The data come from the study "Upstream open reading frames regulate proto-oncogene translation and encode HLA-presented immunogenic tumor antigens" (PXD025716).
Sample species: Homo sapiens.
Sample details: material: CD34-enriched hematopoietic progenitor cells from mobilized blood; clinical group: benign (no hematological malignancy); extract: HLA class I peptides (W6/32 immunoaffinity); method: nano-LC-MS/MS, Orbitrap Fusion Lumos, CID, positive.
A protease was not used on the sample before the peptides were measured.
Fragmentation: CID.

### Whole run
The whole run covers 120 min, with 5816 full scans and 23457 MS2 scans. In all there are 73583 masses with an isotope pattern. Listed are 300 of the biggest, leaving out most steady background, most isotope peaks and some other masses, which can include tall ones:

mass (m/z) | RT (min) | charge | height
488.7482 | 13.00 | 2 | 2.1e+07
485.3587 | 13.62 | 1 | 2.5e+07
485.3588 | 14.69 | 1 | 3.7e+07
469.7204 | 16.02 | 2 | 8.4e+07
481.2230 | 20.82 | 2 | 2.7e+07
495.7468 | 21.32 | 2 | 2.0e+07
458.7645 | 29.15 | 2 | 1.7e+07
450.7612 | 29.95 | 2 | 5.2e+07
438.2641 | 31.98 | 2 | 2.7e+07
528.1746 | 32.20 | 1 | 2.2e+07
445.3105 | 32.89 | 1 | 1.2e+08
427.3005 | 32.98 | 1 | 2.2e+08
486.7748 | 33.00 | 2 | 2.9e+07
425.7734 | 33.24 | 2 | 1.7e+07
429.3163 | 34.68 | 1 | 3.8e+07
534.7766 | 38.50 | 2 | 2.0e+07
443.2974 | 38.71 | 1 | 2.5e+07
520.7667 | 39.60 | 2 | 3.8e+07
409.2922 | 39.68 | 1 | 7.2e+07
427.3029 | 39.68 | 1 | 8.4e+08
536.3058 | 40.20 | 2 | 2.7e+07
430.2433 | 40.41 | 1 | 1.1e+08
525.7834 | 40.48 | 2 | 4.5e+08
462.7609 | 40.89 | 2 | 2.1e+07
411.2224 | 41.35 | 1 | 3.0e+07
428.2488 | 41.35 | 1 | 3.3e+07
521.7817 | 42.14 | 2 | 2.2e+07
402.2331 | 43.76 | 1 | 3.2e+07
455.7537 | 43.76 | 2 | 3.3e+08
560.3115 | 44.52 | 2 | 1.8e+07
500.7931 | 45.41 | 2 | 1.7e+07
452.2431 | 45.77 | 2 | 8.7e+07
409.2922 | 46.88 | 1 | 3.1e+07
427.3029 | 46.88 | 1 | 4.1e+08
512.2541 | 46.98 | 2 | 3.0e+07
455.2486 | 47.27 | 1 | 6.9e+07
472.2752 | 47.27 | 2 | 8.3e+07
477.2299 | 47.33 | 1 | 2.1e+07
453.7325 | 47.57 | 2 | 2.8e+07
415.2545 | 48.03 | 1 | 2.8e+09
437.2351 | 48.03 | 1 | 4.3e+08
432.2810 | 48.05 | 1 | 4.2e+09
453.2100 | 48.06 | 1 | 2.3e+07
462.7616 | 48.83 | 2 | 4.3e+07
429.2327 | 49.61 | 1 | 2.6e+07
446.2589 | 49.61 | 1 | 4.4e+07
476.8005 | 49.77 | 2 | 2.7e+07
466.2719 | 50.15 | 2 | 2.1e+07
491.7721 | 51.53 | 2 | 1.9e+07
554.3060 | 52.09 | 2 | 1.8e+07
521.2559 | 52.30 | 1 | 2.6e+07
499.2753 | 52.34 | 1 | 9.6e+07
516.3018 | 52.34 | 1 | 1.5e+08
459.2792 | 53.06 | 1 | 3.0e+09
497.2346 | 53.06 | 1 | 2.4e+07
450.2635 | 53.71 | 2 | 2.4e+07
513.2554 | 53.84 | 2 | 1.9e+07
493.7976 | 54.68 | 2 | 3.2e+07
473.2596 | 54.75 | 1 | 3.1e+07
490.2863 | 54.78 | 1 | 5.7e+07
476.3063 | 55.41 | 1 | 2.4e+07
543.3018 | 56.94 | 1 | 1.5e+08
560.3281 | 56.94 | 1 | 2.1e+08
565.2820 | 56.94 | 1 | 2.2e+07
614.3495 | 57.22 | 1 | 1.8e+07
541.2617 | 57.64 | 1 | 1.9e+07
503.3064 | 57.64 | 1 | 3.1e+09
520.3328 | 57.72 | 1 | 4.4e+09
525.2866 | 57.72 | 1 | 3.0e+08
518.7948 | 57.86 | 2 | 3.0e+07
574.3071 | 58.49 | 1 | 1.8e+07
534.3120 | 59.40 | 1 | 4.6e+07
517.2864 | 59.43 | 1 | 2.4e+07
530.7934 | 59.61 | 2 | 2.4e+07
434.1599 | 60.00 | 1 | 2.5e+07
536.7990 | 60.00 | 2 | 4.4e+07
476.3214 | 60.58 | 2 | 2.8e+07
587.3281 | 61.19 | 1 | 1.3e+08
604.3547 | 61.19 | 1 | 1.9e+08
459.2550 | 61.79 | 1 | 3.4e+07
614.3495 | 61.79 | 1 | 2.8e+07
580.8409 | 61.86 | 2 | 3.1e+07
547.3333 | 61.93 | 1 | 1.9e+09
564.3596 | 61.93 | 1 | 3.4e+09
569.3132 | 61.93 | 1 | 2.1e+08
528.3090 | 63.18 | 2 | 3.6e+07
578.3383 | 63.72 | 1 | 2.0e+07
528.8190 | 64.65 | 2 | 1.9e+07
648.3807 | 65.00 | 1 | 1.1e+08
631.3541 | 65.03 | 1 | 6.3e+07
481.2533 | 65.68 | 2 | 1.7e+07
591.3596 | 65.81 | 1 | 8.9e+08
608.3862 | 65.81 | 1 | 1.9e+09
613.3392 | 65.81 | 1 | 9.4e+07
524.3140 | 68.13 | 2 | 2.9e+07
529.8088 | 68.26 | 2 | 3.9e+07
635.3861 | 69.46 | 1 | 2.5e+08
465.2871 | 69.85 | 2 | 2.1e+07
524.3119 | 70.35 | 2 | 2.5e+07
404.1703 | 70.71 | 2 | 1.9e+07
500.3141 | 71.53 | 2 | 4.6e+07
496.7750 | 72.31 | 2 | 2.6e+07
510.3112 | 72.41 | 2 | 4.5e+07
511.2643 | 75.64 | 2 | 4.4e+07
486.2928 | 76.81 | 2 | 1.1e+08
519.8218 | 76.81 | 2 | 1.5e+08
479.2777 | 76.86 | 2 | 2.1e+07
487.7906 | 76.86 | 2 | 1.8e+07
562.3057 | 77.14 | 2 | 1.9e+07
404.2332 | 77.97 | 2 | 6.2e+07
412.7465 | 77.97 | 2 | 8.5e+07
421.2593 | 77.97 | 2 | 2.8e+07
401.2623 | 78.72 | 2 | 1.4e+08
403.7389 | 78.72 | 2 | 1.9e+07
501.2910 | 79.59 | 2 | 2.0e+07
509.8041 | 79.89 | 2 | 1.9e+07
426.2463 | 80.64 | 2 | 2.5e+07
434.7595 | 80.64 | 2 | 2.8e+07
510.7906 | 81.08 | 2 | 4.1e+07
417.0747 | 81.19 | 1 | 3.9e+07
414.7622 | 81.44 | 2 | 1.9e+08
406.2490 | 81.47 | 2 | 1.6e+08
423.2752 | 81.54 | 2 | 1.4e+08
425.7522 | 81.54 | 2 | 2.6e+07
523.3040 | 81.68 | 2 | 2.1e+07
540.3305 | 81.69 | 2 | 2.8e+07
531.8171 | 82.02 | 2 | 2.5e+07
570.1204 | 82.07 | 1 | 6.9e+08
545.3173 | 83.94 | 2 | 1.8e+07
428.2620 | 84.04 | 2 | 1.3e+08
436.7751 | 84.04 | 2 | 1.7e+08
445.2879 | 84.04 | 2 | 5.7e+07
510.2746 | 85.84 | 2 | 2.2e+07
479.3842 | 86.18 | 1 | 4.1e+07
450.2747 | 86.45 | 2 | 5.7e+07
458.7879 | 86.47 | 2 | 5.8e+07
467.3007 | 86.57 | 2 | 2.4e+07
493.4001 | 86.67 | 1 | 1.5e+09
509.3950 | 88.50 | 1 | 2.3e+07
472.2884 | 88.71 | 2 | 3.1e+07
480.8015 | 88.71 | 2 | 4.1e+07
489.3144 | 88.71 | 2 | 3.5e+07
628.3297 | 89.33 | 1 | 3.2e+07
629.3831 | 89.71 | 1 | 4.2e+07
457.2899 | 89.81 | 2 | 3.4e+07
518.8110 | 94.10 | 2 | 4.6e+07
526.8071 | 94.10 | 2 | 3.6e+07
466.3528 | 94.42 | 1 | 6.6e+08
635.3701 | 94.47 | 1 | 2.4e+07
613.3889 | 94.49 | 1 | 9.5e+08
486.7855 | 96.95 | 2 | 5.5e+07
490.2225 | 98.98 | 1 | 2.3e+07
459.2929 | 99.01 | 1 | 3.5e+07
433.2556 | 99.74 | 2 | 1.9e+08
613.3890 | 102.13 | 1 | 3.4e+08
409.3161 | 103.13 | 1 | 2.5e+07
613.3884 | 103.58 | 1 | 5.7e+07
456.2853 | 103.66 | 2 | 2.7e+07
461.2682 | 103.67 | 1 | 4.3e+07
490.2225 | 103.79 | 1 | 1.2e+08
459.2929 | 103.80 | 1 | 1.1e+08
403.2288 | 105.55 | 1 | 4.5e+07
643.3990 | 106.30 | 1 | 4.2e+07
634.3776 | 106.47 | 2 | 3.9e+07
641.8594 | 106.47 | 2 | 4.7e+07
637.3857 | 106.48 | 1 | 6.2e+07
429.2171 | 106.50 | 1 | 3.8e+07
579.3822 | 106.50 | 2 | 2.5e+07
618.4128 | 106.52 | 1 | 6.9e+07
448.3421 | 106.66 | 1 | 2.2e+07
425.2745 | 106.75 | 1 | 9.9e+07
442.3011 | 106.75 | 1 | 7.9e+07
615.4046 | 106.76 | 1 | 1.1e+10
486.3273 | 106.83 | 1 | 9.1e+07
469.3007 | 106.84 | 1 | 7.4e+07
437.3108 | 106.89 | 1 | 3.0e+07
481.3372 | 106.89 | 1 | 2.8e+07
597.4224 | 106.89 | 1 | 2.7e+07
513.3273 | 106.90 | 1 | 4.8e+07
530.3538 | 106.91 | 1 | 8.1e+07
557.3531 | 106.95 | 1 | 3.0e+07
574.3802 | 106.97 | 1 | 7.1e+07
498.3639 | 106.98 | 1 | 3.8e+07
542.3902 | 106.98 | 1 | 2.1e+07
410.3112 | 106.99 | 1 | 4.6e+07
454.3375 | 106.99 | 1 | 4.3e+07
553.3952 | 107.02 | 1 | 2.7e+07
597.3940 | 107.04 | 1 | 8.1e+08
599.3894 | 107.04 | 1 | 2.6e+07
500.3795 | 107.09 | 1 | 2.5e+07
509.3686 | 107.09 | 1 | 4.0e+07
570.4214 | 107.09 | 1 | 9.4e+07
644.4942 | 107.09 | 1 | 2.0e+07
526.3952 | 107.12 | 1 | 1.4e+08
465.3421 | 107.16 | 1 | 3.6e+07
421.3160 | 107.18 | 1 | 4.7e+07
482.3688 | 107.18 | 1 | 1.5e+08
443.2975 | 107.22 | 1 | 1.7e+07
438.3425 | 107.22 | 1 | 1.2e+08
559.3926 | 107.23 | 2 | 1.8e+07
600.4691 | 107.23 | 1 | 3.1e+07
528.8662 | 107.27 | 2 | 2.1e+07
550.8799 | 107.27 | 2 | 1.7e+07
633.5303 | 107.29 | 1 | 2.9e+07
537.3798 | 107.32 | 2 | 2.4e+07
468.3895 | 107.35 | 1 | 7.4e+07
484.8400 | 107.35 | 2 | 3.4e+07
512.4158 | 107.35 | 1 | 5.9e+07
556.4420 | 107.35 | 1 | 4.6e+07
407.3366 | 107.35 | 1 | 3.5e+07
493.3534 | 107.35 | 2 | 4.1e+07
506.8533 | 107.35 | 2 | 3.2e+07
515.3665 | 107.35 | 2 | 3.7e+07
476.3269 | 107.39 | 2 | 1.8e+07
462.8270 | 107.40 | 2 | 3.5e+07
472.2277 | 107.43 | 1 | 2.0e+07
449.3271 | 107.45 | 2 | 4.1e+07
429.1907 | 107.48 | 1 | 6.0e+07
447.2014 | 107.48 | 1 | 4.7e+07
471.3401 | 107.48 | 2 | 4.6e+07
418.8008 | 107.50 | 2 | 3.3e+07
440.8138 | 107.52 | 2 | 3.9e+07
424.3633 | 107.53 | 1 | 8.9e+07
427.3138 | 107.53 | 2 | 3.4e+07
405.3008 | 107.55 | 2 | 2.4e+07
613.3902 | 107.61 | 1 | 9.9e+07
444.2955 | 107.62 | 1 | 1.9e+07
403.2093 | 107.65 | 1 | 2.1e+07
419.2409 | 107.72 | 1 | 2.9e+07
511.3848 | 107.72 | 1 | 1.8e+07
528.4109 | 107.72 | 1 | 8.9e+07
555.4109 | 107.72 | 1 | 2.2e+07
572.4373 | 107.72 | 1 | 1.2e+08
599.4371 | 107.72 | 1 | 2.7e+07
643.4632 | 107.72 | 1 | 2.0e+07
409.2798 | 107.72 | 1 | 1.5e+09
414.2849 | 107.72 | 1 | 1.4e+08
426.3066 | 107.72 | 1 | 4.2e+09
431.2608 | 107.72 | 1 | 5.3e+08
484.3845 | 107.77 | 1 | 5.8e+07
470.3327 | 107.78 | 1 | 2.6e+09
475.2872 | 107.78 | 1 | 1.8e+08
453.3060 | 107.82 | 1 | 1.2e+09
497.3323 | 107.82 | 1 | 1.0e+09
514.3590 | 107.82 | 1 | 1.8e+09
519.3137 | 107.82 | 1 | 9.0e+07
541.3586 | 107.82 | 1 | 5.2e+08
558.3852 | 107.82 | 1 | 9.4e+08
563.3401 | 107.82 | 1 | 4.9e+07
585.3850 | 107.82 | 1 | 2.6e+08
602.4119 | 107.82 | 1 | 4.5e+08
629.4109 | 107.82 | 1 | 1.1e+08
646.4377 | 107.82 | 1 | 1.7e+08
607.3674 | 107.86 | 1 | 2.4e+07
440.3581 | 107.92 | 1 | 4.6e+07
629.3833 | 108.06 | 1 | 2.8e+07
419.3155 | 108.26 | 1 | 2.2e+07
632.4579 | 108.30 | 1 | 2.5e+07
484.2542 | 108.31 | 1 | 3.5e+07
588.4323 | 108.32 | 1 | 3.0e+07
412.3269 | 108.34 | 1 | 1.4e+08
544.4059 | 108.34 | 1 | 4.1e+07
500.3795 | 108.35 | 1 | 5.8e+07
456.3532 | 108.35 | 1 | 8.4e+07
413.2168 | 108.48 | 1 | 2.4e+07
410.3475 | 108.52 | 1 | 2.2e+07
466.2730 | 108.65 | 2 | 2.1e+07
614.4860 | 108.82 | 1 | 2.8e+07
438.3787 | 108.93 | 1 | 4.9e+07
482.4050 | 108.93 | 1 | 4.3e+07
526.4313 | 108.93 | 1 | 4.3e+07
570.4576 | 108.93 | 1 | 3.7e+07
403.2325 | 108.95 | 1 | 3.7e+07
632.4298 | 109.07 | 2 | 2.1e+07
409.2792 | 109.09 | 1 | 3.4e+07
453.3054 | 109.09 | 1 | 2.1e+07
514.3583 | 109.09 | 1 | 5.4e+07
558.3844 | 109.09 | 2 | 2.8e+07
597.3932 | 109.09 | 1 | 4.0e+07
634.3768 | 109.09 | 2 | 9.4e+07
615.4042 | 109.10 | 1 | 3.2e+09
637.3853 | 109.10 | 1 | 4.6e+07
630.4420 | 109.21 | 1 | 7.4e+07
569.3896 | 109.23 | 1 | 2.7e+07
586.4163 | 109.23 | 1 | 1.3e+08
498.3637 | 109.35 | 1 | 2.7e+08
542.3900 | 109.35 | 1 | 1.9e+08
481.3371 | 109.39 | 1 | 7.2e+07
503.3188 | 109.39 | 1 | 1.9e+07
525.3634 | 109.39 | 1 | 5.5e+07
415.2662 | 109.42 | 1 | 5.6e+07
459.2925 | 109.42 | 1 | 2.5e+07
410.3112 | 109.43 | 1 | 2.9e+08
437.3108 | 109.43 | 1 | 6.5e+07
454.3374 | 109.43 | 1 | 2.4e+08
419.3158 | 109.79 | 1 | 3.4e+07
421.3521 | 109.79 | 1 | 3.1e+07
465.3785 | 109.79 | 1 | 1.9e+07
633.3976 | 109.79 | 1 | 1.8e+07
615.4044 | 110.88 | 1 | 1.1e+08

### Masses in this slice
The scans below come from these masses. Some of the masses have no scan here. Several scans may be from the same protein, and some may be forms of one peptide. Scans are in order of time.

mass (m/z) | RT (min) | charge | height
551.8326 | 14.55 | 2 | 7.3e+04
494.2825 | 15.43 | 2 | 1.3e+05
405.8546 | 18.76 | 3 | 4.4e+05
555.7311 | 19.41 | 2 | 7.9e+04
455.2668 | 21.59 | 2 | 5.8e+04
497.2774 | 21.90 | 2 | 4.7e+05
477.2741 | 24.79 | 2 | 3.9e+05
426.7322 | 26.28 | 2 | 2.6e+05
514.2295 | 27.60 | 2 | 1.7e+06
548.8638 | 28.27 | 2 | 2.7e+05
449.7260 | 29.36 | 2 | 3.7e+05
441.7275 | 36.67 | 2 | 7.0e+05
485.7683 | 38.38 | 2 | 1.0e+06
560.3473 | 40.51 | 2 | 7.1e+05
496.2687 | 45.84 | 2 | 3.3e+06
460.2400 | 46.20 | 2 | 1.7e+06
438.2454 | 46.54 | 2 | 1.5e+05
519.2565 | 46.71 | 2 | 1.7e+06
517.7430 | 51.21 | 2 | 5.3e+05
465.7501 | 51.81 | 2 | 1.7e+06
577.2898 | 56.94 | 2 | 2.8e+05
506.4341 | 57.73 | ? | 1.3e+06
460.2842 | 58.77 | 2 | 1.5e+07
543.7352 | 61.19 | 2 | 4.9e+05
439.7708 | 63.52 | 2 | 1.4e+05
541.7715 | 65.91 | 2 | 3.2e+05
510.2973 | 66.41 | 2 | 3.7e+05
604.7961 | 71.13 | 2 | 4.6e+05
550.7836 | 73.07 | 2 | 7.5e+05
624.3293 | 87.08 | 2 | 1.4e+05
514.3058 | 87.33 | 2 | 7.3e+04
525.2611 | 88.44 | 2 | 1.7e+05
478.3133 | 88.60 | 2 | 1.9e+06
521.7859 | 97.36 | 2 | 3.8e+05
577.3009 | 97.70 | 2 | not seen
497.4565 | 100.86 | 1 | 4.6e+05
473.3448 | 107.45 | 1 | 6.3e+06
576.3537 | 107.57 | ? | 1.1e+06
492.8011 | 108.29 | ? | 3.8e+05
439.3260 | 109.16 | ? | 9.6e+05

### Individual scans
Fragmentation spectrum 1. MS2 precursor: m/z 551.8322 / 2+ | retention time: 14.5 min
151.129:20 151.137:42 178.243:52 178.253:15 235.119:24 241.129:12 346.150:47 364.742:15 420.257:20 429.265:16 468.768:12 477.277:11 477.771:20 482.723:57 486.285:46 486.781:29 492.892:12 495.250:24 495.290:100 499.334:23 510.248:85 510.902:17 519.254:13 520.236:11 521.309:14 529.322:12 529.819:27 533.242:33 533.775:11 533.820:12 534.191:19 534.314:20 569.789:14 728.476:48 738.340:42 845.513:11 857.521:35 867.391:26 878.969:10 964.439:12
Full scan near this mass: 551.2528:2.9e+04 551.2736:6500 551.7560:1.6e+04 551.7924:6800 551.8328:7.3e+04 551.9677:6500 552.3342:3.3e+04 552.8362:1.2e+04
Rank 1: TRLKTKENL [high]
Fragment annotation: 241.13: b2-NH3; 364.74: b6++; 420.26: b7-H2O++; 429.27: b7++; 477.28: b8-H2O++; 477.77: b8-NH3++; 486.29: b8++; 499.33: b4; 728.48: b6; 845.51: y7; 857.52: b7

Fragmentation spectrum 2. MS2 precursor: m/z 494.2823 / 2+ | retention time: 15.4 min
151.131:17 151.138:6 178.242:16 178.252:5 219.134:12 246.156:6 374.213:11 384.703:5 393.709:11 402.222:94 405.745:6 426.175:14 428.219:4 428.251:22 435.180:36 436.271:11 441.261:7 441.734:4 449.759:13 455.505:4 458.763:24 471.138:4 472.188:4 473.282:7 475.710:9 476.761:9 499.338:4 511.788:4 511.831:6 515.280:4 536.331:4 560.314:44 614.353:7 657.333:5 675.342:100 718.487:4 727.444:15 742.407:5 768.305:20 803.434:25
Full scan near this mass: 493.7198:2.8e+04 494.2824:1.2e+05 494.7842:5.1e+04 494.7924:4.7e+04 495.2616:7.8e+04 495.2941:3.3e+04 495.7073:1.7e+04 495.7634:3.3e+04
Rank 1: ALKDSVQRA [high]
Fragment annotation: 246.16: y2; 374.21: y3; 393.71: y7-NH3++; 402.22: y7++; 428.25: b4; 449.76: b8++; 458.76: y8++; 473.28: y4; 515.28: b5; 560.31: y5; 614.35: b6; 657.33: y6-H2O; 675.34: y6; 742.41: b7; 803.43: y7

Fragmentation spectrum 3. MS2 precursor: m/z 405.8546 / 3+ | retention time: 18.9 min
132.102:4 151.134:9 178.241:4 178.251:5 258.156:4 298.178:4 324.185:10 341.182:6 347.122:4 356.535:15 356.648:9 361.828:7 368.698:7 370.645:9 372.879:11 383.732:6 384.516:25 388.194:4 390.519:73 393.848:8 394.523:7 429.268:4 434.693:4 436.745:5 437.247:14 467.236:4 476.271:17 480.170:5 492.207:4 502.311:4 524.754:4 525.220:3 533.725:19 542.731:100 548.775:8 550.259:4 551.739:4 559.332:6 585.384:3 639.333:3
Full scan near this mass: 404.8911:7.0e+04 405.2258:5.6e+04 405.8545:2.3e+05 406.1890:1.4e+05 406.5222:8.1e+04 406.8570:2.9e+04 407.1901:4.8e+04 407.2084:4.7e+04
Rank 1: LHPQENDCFI [low]
Fragment annotation: 132.10: y1; 476.27: b4; 533.73: b9-H2O++; 542.73: b9++; 551.74: y9++

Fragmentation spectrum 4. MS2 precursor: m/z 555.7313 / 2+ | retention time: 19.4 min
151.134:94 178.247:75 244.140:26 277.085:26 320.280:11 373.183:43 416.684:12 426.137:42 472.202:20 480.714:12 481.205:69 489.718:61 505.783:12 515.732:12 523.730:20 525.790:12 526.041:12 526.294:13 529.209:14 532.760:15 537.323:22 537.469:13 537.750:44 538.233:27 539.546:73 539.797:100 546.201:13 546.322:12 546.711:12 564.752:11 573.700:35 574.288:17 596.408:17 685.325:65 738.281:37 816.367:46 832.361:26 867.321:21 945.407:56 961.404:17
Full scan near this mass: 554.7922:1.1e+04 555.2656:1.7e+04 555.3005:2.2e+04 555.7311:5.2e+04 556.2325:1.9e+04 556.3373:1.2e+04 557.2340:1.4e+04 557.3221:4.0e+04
Rank 1: SREPSQM[Oxidation]EM [fairly high]
Fragment annotation: 244.14: b2; 373.18: b3; 416.68: b7++; 426.14: y3; 472.20: b8-H2O++; 481.21: b8++; 523.73: precursor-CH4SO++; 685.33: b6; 738.28: y6; 832.36: b7; 867.32: y7; 961.40: b8

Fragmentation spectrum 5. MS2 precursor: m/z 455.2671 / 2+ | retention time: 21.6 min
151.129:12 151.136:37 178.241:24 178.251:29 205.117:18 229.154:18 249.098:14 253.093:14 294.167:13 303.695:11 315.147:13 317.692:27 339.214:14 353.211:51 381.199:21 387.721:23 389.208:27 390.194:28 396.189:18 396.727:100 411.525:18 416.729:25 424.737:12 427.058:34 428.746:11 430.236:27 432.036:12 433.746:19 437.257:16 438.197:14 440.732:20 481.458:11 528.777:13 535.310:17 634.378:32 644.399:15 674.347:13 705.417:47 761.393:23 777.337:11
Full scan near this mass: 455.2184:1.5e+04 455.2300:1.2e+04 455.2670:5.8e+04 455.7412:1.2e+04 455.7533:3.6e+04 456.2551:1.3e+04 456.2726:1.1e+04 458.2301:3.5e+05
Rank 1: HRLQVASV [fairly high]
Fragment annotation: 205.12: y2; 294.17: b2; 317.69: b5++; 353.21: b6++; 387.72: b7-H2O++; 396.73: b7++; 535.31: b4; 634.38: b5; 705.42: b6

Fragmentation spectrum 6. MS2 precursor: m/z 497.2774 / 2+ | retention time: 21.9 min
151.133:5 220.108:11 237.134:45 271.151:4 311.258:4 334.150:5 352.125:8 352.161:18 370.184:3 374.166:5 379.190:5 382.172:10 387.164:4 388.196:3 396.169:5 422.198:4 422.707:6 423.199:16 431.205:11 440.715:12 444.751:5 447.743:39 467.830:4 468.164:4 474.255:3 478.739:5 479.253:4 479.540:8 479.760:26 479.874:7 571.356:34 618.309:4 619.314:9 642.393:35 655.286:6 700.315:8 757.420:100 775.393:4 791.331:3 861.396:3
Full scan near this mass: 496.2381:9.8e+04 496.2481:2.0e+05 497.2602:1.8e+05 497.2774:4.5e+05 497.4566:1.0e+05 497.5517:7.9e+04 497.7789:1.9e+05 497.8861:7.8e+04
Rank 1: VHDAPVRSL [high]
Fragment annotation: 237.13: b2; 334.15: b3-H2O; 352.16: b3; 423.20: b4; 447.74: y8++; 571.36: y5; 619.31: b6; 642.39: y6; 757.42: y7

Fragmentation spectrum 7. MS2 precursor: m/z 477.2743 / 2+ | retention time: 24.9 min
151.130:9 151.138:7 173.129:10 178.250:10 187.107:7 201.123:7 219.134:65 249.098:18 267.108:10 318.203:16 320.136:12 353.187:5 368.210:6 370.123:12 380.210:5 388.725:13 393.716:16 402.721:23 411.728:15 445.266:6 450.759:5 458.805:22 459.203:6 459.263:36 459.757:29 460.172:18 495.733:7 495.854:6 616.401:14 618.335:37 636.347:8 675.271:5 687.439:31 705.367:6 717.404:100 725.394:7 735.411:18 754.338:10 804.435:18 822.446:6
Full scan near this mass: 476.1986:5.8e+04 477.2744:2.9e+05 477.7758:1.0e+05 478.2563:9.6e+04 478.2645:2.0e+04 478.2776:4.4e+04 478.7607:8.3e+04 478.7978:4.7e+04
Rank 1: EHAKAVVSL [high]
Fragment annotation: 187.11: internal VS; 201.12: y2-H2O; 219.13: y2; 249.10: b2-H2O; 267.11: b2; 318.20: y3; 320.14: b3-H2O; 368.21: b7++; 402.72: b8-H2O++; 411.73: b8++; 616.40: y6; 618.34: b6-H2O; 636.35: b6; 687.44: y7; 717.40: b7-H2O; 735.41: b7; 804.44: b8-H2O; 822.45: b8

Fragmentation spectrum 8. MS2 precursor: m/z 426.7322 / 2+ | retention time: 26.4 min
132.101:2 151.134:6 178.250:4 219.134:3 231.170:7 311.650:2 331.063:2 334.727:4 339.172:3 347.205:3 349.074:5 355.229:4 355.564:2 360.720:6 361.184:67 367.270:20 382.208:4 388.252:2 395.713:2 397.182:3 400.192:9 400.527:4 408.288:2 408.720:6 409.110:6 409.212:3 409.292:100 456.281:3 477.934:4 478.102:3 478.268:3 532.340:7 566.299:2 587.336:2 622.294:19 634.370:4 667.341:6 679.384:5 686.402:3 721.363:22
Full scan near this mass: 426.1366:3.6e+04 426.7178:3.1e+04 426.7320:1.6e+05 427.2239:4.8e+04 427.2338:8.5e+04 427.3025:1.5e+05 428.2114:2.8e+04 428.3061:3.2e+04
Rank 1: SHTAPQVL [fairly high]
Fragment annotation: 132.10: y1; 231.17: y2; 311.65: b6++; 361.18: b7++; 397.18: b4; 456.28: y4; 622.29: b6; 721.36: b7

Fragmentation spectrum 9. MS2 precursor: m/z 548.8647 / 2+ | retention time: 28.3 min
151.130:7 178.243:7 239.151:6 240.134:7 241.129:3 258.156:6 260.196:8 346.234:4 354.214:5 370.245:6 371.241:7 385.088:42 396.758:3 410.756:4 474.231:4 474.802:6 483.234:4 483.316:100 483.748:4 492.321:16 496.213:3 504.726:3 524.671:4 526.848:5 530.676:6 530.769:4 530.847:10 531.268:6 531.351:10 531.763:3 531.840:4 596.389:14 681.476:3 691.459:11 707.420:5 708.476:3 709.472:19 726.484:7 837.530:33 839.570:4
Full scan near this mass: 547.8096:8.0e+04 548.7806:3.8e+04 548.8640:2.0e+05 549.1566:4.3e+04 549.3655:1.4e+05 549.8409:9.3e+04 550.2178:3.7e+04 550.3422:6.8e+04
Rank 1: TRIPKIQKL [high]
Fragment annotation: 241.13: b2-NH3; 258.16: b2; 260.20: y2; 346.23: b6-H2O++; 354.21: b3-NH3; 370.25: y3-H2O; 371.24: b3; 410.76: b7-NH3++; 474.80: b8-NH3++; 483.32: b8++; 596.39: b5; 681.48: a6; 691.46: b6-H2O; 709.47: b6; 726.48: y6; 837.53: b7; 839.57: y7

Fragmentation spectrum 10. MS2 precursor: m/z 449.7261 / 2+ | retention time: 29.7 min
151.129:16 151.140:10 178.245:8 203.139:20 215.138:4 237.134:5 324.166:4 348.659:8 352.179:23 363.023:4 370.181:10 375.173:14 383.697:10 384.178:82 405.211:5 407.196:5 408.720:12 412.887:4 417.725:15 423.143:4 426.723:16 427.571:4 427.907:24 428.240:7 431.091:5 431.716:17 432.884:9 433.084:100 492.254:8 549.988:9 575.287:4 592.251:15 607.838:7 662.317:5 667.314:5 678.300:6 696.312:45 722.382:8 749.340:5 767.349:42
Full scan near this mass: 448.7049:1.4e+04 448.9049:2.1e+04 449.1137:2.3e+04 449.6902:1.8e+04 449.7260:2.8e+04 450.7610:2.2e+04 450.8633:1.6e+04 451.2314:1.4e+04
Rank 1: VHSPAGM[Oxidation]AL [high]
Fragment annotation: 203.14: y2; 237.13: b2; 324.17: b3; 348.66: b7++; 375.17: b8-H2O++; 384.18: b8++; 407.20: y4; 417.73: precursor-CH4SO++; 492.25: b5; 575.29: y6; 662.32: y7; 678.30: b7-H2O; 696.31: b7; 749.34: b8-H2O; 767.35: b8

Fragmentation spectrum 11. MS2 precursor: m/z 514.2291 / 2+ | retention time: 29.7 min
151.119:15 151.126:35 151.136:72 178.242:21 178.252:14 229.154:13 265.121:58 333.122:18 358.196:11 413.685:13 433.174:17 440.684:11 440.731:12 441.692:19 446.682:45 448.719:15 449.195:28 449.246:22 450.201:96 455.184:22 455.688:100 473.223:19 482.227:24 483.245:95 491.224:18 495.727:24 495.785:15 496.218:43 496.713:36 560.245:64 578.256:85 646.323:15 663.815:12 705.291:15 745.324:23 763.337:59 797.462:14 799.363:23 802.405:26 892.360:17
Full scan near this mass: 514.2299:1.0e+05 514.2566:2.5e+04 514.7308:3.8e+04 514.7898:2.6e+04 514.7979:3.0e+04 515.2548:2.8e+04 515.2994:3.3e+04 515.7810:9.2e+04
Rank 1: EHDPVGQM[Oxidation]V [high]
Fragment annotation: 265.12: y2; 333.12: internal GQM[Oxidation]; 433.17: y4-NH3; 446.68: b8-H2O++; 450.20: y4; 455.69: b8++; 482.23: precursor-CH4SO++; 560.25: b5-H2O; 578.26: b5; 646.32: y6; 745.32: b7-H2O; 763.34: b7; 892.36: b8-H2O

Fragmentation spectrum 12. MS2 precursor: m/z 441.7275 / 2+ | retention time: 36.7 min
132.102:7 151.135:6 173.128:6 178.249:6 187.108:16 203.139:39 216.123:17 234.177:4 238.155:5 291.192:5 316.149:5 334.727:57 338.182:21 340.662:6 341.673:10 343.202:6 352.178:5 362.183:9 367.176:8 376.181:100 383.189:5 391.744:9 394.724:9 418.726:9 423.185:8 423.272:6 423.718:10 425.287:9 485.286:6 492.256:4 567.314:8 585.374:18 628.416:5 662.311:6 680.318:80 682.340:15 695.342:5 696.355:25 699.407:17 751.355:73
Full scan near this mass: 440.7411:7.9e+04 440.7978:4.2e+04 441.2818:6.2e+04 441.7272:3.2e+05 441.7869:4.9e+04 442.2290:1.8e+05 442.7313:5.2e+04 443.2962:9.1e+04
Relative to scan 10, this peptide measures about 16.00 Da lighter. Recurring here: scan 10's b5 and y2. Shifted by that mass, divided by the ion's charge: that scan's b7 to 680.32, b7++ to 340.66, b8 to 751.36, b8++ to 376.18.
Rank 1: VHSPAGMAL [fairly high]
Fragment annotation: 132.10: y1; 203.14: y2; 340.66: b7++; 367.18: b8-H2O++; 376.18: b8++; 383.19: y8-H2O++; 492.26: b5; 662.31: b7-H2O; 680.32: b7; 751.36: b8
Probable second peptide in the scan: SLPPTAEPA, 2+, precursor 441.73. Ions: 187.11: y2; 316.15: y3; 567.31: b6; 682.34: y7; 696.36: b7

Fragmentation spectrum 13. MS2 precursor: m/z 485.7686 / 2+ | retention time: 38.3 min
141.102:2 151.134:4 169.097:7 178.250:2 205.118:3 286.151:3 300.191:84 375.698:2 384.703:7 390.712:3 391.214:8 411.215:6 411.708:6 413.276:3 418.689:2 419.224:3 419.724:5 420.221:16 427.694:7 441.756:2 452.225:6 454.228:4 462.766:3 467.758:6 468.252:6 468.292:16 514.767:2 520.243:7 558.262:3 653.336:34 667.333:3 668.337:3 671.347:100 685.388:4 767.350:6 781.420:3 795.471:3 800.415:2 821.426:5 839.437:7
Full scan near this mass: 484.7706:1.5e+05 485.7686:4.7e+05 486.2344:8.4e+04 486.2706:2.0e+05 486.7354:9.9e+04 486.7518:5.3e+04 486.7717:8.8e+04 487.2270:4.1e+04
Rank 1: ERTGNIPAL [high]
Fragment annotation: 141.10: internal PA-CO; 169.10: internal PA; 286.15: b2; 300.19: y3; 375.70: b7-H2O++; 384.70: b7++; 411.22: b8-H2O++; 411.71: b8-NH3++; 413.28: y4; 420.22: b8++; 558.26: b5; 653.34: b6-H2O; 671.35: b6; 685.39: y7; 821.43: b8-H2O; 839.44: b8

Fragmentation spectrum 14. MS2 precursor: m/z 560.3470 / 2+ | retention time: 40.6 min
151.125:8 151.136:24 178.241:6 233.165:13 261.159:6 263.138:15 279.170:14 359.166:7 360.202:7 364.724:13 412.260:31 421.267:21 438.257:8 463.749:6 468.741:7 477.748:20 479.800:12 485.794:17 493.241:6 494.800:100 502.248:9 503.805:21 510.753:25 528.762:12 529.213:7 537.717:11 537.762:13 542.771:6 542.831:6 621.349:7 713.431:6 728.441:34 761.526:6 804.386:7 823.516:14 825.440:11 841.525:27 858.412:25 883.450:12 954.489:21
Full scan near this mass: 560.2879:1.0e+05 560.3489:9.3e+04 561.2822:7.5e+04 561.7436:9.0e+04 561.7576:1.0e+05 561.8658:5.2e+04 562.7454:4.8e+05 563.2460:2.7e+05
Rank 1: SRDKLKLFL [high]
Fragment annotation: 261.16: y2-H2O; 279.17: y2; 359.17: b3; 364.72: b6++; 412.26: b7-H2O++; 421.27: b7++; 485.79: b8-H2O++; 494.80: b8++; 728.44: b6; 761.53: y6; 823.52: b7-H2O; 841.53: b7

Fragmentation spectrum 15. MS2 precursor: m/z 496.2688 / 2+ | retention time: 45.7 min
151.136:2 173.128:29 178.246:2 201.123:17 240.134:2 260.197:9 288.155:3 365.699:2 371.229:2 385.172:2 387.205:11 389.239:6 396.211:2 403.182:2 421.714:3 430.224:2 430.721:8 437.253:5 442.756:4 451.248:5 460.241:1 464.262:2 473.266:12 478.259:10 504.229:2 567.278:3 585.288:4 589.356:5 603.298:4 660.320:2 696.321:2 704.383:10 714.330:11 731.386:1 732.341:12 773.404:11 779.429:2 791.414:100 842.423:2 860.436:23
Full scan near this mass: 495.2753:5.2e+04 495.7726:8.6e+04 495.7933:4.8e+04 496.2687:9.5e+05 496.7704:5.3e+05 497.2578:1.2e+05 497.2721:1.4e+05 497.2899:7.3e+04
Rank 1: SLSDTVEKL [high]
Fragment annotation: 173.13: a2; 201.12: b2; 260.20: y2; 288.16: b3; 371.23: y3-H2O; 385.17: b4-H2O; 387.21: y7-H2O++; 389.24: y3; 396.21: y7++; 403.18: b4; 421.71: b8-H2O++; 430.72: b8++; 504.23: b5; 585.29: b6-H2O; 589.36: y5; 603.30: b6; 704.38: y6; 714.33: b7-H2O; 732.34: b7; 773.40: y7-H2O; 791.41: y7; 842.42: b8-H2O; 860.44: b8

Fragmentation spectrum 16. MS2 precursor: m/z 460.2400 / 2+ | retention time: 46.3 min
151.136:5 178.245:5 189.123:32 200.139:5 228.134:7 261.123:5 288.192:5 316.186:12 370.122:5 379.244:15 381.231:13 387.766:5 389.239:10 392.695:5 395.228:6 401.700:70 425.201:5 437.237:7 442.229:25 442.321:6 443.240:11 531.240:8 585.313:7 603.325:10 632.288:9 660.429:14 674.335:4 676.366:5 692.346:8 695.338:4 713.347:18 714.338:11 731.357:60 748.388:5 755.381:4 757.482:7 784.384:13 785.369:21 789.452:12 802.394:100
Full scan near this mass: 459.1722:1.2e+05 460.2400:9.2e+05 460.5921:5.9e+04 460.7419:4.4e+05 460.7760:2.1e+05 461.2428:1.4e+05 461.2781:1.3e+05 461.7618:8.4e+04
Rank 1: NLDSTTVAV [high]
Fragment annotation: 189.12: y2; 200.14: a2; 228.13: b2; 288.19: y3; 389.24: y4; 531.24: b5; 632.29: b6; 674.34: y7-H2O; 692.35: y7; 713.35: b7-H2O; 731.36: b7; 784.38: b8-H2O; 785.37: b8-NH3; 802.39: b8

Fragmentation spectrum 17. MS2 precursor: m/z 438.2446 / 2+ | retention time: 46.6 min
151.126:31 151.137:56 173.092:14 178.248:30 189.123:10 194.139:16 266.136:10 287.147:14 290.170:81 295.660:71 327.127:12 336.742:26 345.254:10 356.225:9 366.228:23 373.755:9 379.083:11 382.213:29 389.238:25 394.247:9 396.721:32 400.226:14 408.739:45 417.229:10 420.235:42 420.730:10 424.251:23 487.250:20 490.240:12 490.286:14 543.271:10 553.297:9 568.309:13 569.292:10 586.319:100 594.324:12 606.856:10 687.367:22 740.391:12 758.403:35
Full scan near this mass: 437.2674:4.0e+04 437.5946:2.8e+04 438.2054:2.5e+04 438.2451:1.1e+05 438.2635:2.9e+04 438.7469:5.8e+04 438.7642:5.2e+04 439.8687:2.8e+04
Rank 1: GLTNTVTAV [high]
Fragment annotation: 189.12: y2; 290.17: y3; 389.24: y4; 487.25: b5; 490.29: y5; 568.31: b6-H2O; 569.29: b6-NH3; 586.32: b6; 687.37: b7; 740.39: b8-H2O; 758.40: b8

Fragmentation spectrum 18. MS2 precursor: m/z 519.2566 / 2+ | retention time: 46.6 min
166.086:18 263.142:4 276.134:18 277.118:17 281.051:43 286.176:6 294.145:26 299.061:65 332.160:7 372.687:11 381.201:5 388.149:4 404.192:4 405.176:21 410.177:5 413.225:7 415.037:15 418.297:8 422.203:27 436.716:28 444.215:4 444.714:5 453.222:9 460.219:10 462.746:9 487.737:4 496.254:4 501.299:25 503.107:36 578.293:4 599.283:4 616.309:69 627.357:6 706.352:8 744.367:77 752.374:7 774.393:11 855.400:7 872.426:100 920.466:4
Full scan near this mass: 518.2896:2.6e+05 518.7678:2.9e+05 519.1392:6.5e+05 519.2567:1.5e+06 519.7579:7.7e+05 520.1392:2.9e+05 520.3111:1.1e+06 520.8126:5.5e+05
Rank 1: YPAQGVQQF [high]
Fragment annotation: 166.09: y1; 276.13: y2-H2O; 277.12: y2-NH3; 294.15: y2; 332.16: b3; 404.19: y3-H2O; 405.18: y3-NH3; 422.20: y3; 460.22: b4; 578.29: y5; 599.28: b6-NH3; 616.31: b6; 706.35: y6; 744.37: b7; 855.40: b8-NH3; 872.43: b8

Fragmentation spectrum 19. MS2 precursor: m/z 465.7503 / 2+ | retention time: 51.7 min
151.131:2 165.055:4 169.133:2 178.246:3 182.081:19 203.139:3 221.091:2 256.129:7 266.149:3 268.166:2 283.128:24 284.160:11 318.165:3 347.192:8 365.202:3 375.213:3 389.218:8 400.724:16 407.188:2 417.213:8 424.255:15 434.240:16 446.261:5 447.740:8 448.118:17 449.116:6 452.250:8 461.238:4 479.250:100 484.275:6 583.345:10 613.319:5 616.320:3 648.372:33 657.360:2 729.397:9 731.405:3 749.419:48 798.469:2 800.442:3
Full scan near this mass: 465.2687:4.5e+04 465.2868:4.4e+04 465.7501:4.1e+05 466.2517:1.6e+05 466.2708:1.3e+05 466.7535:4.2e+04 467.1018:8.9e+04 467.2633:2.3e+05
Rank 1: PSPAVPSIY [fairly high]
Fragment annotation: 182.08: y1; 256.13: internal SPA; 266.15: internal VPS-H2O; 268.17: internal PAV; 284.16: internal VPS; 424.26: a5; 434.24: b5-H2O; 452.25: b5; 461.24: y4-H2O; 479.25: y4; 731.41: b8-H2O; 749.42: b8
Probable second peptide in the scan: VVDAVVTQV, 2+, precursor 465.27. Ions: 347.19: y3; 446.26: y4; 484.28: b5; 583.35: b6

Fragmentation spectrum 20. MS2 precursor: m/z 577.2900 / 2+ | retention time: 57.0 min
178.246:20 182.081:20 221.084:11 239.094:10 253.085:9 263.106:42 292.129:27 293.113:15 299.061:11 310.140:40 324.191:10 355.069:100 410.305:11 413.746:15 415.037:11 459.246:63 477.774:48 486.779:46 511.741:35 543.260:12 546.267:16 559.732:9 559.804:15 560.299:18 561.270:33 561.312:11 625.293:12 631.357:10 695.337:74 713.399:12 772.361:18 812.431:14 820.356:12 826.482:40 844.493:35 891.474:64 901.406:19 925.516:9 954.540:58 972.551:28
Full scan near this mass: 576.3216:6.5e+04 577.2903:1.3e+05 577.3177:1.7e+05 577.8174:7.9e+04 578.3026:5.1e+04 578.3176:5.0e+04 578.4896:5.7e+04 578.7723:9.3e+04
Rank 1: MPVHMVPTEL [very low]
Fragment annotation: 459.25: y4; 511.74: b9++; 695.34: b6

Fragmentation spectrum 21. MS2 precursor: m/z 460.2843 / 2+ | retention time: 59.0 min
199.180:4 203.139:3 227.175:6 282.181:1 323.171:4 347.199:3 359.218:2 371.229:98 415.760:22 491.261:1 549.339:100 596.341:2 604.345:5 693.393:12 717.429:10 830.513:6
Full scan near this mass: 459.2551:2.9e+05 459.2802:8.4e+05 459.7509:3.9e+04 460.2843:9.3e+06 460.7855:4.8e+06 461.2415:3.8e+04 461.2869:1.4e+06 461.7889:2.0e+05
Rank 1: LLPPQPALA [high]
Fragment annotation: 199.18: a2; 203.14: y2; 227.18: b2; 282.18: internal PAL; 323.17: internal PPQ; 371.23: y4; 491.26: internal PPQPA; 549.34: b5; 596.34: y6; 604.35: internal PPQPAL; 693.39: y7; 717.43: b7; 830.51: b8

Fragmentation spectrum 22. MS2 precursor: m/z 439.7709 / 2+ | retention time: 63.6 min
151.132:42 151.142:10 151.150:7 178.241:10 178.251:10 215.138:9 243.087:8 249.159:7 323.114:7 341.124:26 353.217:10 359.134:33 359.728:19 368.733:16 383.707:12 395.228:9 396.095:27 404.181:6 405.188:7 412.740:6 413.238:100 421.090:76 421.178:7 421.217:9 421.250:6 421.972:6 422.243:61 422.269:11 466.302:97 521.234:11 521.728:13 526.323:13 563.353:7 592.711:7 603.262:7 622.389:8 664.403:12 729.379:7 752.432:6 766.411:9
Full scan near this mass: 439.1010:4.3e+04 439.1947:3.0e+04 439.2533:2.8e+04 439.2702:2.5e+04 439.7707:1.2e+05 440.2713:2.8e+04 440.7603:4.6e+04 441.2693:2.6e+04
Rank 1: AAPIIPTPV [high]
Fragment annotation: 215.14: y2; 353.22: b4; 395.23: y4-H2O; 413.24: y4; 466.30: b5; 526.32: y5; 563.35: b6; 664.40: b7

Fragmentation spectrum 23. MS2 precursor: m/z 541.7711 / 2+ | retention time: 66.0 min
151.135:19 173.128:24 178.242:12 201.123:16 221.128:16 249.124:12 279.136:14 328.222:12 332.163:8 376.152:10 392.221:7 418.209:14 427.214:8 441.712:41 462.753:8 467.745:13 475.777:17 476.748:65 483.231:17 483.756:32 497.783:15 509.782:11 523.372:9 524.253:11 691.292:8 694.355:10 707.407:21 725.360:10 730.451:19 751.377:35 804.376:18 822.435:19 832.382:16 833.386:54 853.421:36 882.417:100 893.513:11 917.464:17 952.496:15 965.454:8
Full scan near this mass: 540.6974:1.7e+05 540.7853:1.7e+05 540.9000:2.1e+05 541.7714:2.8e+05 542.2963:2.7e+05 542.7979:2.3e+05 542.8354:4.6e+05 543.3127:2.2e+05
Rank 1: SIMGYLYHV [high]
Fragment annotation: 173.13: a2; 201.12: b2; 332.16: b3; 418.21: y3; 441.71: y7++; 483.23: b8++; 694.36: y5; 751.38: y6; 882.42: y7; 965.45: b8

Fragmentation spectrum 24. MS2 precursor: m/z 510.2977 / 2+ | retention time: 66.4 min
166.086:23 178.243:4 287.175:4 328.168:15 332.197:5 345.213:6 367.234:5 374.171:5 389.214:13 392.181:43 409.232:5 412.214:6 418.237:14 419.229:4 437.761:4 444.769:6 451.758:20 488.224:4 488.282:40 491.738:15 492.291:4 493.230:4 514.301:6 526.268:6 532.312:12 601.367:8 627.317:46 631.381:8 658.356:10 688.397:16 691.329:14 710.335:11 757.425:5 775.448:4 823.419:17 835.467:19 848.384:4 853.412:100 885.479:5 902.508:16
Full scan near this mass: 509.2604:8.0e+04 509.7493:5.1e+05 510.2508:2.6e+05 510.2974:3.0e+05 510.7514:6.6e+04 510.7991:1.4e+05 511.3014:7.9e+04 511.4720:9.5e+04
Rank 1: ALFSLVDRV [high]
Fragment annotation: 332.20: b3; 389.21: y3; 409.23: y7-H2O++; 418.24: y7++; 419.23: b4; 451.76: b8++; 488.28: y4; 514.30: b5-H2O; 532.31: b5; 601.37: y5; 631.38: b6; 688.40: y6; 835.47: y7; 885.48: b8-NH3; 902.51: b8
Probable second peptide in the scan: MPVPTTPEF, 2+, precursor 509.75. Ions: 166.09: y1; 328.17: b3; 392.18: y3; 493.23: y4; 526.27: b5; 627.32: b6; 691.33: y6; 853.41: b8

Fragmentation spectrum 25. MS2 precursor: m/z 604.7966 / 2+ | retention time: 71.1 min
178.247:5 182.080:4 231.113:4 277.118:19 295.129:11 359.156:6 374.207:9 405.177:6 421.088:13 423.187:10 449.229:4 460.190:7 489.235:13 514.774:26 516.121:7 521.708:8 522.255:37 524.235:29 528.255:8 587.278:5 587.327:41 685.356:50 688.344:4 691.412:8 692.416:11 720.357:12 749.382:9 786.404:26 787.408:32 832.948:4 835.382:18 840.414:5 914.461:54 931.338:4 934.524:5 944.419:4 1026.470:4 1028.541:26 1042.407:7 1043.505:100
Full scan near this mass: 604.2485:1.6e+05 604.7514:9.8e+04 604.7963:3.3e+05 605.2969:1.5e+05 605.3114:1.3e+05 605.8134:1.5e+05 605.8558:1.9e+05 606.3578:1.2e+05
Rank 1: YPIDPVTQEF [high]
Fragment annotation: 277.12: y2-H2O; 295.13: y2; 359.16: internal TQE; 374.21: b3; 405.18: y3-H2O; 423.19: y3; 489.24: b4; 524.24: y4; 685.36: b6; 720.36: y6; 786.40: b7; 835.38: y7; 914.46: b8; 1026.47: b9-NH3; 1043.51: b9

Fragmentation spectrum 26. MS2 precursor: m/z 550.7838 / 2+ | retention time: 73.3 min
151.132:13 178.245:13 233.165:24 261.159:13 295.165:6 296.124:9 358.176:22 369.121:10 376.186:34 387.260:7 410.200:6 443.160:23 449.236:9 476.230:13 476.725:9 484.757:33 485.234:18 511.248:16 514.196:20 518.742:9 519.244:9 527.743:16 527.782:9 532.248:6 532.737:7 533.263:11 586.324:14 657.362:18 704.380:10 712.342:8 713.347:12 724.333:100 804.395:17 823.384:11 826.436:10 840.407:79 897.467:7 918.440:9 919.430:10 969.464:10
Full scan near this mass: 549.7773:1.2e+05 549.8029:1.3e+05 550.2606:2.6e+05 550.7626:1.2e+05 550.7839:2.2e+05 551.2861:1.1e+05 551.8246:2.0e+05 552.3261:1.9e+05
Rank 1: SLFLEYSKN [very low]; alternatively FISYSSLGNI [very low]
Fragment annotation (first sequence): 261.16: y2; 484.76: b8++; 511.25: y4; 840.41: b7
Probable second peptide in the scan: EVFPLAM[Oxidation]NY, 2+, precursor 550.26. Ions: 296.12: y2; 376.19: b3; 443.16: y3; 514.20: y4; 586.32: b5; 657.36: b6; 724.33: y6; 804.40: b7; 918.44: b8

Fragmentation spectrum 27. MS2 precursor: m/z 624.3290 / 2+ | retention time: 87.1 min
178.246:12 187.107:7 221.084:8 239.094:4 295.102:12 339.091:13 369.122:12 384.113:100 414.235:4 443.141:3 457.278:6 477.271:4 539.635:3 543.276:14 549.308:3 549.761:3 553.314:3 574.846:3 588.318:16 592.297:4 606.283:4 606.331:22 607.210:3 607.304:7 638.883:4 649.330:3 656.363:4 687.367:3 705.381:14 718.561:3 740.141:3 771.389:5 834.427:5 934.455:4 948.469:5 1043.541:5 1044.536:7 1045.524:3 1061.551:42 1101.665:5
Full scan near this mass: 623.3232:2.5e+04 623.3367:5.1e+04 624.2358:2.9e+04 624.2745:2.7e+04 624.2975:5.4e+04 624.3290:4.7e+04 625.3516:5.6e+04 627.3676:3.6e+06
Rank 1: SLLYDLENLPA [high]
Fragment annotation: 187.11: y2; 414.24: y4; 477.27: b4; 543.28: y5; 592.30: b5; 656.36: y6; 687.37: b6-H2O; 705.38: b6; 771.39: y7; 834.43: b7; 934.46: y8; 948.47: b8; 1043.54: b9-H2O; 1061.55: b9

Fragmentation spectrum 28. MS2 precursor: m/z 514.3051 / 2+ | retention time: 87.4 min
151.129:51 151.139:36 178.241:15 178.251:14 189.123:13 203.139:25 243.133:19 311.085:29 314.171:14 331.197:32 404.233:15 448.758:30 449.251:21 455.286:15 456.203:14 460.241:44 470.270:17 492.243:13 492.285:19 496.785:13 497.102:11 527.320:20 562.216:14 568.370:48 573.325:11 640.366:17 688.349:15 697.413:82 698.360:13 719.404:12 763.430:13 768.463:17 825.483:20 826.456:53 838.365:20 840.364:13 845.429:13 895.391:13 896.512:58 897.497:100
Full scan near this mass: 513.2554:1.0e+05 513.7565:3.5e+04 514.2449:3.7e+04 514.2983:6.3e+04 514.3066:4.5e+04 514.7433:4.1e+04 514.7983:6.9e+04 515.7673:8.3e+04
Rank 1: ILLDLEQAL [high]
Fragment annotation: 203.14: y2; 243.13: internal LE; 314.17: y3-NH3; 331.20: y3; 455.29: b4; 460.24: y4; 568.37: b5; 573.33: y5; 688.35: y6; 697.41: b6; 896.51: b8; 897.50: y8-NH3

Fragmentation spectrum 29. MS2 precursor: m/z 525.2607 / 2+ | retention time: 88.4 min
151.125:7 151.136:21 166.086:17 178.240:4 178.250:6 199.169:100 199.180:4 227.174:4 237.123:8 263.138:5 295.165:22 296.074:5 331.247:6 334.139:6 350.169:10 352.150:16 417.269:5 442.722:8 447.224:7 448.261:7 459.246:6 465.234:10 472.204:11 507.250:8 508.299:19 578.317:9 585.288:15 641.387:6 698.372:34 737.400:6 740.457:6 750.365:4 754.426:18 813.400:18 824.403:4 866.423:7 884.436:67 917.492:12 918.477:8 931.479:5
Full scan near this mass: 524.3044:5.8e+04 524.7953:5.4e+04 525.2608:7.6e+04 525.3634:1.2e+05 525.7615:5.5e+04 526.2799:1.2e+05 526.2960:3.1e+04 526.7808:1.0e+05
Rank 1: EAVGDLLDAF [high]
Fragment annotation: 166.09: y1; 199.18: internal LL-CO; 227.17: internal LL; 237.12: y2; 334.14: y3-H2O; 352.15: y3; 447.22: y4-H2O; 465.23: y4; 472.20: b5; 578.32: y5; 585.29: b6; 698.37: b7; 750.37: y7; 813.40: b8; 866.42: b9-H2O; 884.44: b9

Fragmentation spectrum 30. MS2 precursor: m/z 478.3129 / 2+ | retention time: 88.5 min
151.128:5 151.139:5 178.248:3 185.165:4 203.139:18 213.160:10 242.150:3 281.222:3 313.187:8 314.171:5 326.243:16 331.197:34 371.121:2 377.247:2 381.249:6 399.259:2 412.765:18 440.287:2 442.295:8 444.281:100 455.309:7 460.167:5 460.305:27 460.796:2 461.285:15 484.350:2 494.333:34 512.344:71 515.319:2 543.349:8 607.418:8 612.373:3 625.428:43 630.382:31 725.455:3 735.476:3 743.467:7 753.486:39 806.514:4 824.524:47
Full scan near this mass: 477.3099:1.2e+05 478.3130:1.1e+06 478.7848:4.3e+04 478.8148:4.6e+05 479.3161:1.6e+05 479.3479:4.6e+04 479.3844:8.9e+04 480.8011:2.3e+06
Rank 1: VLISVLQAI [high]
Fragment annotation: 185.17: a2; 203.14: y2; 213.16: b2; 242.15: internal LQ; 313.19: y3-H2O; 314.17: y3-NH3; 326.24: b3; 331.20: y3; 444.28: y4; 484.35: a5; 494.33: b5-H2O; 512.34: b5; 543.35: y5; 607.42: b6-H2O; 612.37: y6-H2O; 625.43: b6; 630.38: y6; 725.46: y7-H2O; 735.48: b7-H2O; 743.47: y7; 753.49: b7; 806.51: b8-H2O; 824.52: b8

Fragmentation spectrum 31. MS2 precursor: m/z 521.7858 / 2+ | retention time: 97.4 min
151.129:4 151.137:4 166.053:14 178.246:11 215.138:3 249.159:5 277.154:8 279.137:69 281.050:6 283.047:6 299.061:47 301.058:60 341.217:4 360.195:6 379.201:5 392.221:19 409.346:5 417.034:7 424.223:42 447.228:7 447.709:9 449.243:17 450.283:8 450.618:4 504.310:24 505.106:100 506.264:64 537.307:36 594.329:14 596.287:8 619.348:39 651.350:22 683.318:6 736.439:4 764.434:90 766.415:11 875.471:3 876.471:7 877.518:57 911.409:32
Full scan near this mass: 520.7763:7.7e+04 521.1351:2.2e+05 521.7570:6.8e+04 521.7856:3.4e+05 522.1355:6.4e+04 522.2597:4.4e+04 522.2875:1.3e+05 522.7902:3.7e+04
Rank 1: YLFLGGILM[Oxidation] [high]
Fragment annotation: 166.05: y1; 215.14: y2-CH4SO; 249.16: a2; 277.15: b2; 279.14: y2; 341.22: internal LGGI; 392.22: y3; 424.22: b3; 449.24: y4; 506.26: y5; 537.31: b4; 594.33: b5; 619.35: y6; 651.35: b6; 736.44: a7; 764.43: b7; 766.42: y7; 877.52: b8
Probable second peptide in the scan: FPGFFSPML, 2+, precursor 521.76. Ions: 360.20: y3; 447.23: y4; 596.29: b5; 683.32: b6; 911.41: b8

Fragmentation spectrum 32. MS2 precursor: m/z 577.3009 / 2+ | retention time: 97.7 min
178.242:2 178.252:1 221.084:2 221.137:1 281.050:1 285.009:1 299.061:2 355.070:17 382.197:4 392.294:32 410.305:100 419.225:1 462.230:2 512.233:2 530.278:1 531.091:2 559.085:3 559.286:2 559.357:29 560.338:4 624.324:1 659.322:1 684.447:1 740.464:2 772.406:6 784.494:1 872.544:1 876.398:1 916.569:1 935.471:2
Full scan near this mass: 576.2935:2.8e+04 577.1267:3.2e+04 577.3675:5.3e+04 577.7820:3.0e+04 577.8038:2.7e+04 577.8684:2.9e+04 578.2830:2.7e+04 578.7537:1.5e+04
Rank 1: VLMWEIYSL [fairly high]
Fragment annotation: 382.20: y3; 530.28: b4; 624.32: y5; 659.32: b5; 772.41: b6; 935.47: b7

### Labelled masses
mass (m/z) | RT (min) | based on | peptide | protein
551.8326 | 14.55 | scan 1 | TRLKTKENL | CAVIN1
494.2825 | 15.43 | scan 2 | ALKDSVQRA | KDM5B
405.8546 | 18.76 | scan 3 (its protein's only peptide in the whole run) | LHPQENDCFI (uncertain) | UBE3D, if the peptide is right (rests on one peptide)
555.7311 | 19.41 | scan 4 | SREPSQM[Oxidation]EM | PRRC2B
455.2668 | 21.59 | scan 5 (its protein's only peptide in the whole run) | HRLQVASV | CASTOR2 (rests on one peptide)
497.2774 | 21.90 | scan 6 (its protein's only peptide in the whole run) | VHDAPVRSL | IL1B (rests on one peptide)
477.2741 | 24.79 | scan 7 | EHAKAVVSL | CCHCR1
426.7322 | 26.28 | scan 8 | SHTAPQVL | ARPC2
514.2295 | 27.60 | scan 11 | EHDPVGQM[Oxidation]V | CSE1L
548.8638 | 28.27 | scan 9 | TRIPKIQKL | HSPA8 (or a close relative)
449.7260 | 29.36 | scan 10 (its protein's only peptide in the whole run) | VHSPAGM[Oxidation]AL | SLC31A2 (rests on one peptide)
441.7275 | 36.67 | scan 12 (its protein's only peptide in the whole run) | VHSPAGMAL | SLC31A2 (rests on one peptide)
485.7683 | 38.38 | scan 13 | ERTGNIPAL | CSE1L
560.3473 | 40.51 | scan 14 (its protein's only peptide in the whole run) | SRDKLKLFL | BAZ1A (rests on one peptide)
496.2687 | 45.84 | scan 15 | SLSDTVEKL | DCTN1
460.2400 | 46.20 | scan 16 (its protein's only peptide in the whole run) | NLDSTTVAV | CSRP1 (rests on one peptide)
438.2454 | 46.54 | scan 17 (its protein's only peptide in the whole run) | GLTNTVTAV | ILVBL (rests on one peptide)
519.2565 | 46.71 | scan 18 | YPAQGVQQF | EIF4G1
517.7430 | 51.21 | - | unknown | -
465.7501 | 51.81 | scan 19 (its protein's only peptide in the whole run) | PSPAVPSIY | LILRB1 (rests on one peptide)
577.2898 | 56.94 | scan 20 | MPVHMVPTEL (only a guess) | KDM5B (or a close relative), if the peptide is right
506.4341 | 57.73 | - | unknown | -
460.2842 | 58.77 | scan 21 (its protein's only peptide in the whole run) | LLPPQPALA | ACE (rests on one peptide)
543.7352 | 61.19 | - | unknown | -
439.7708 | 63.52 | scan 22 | AAPIIPTPV | DCTN1
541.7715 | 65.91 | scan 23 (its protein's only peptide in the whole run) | SIMGYLYHV | ZNF512 (rests on one peptide)
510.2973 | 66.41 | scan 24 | ALFSLVDRV | NPR3
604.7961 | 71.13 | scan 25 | YPIDPVTQEF | HELLS
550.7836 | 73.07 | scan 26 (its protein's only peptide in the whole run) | SLFLEYSKN (only a guess) | AMPD3, if the peptide is right (rests on one peptide)
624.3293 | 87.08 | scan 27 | SLLYDLENLPA | ARPC2
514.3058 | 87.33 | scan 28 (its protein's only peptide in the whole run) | ILLDLEQAL | CUL7 (rests on one peptide)
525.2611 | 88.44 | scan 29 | EAVGDLLDAF | EIF4G1
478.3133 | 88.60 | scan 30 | VLISVLQAI | CYFIP2
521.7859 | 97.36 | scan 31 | YLFLGGILM[Oxidation] | TMBIM6
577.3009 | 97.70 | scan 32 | VLMWEIYSL | BTK
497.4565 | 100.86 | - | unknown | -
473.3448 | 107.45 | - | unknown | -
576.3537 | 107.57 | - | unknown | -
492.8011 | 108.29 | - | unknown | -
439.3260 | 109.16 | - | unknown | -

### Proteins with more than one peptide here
- Scans 8 and 27: 2 peptides of Actin-related protein 2/3 complex subunit 2 (ARPC2, O15144). These scans cover residues 94-104 and 192-199 of its 300 residues.
- Scans 11 and 13: 2 peptides of Exportin-2 (CSE1L, P55060). These scans cover residues 696-704 and 913-921 of its 971 residues.
- Scans 15 and 22: 2 peptides of Dynactin subunit 1 (DCTN1, Q14203). These scans cover residues 192-200 and 1194-1202 of its 1278 residues.
- Scans 18 and 29: 2 peptides of Eukaryotic translation initiation factor 4 gamma 1 (EIF4G1, Q04637). These scans cover residues 146-154 and 525-534 of its 1599 residues.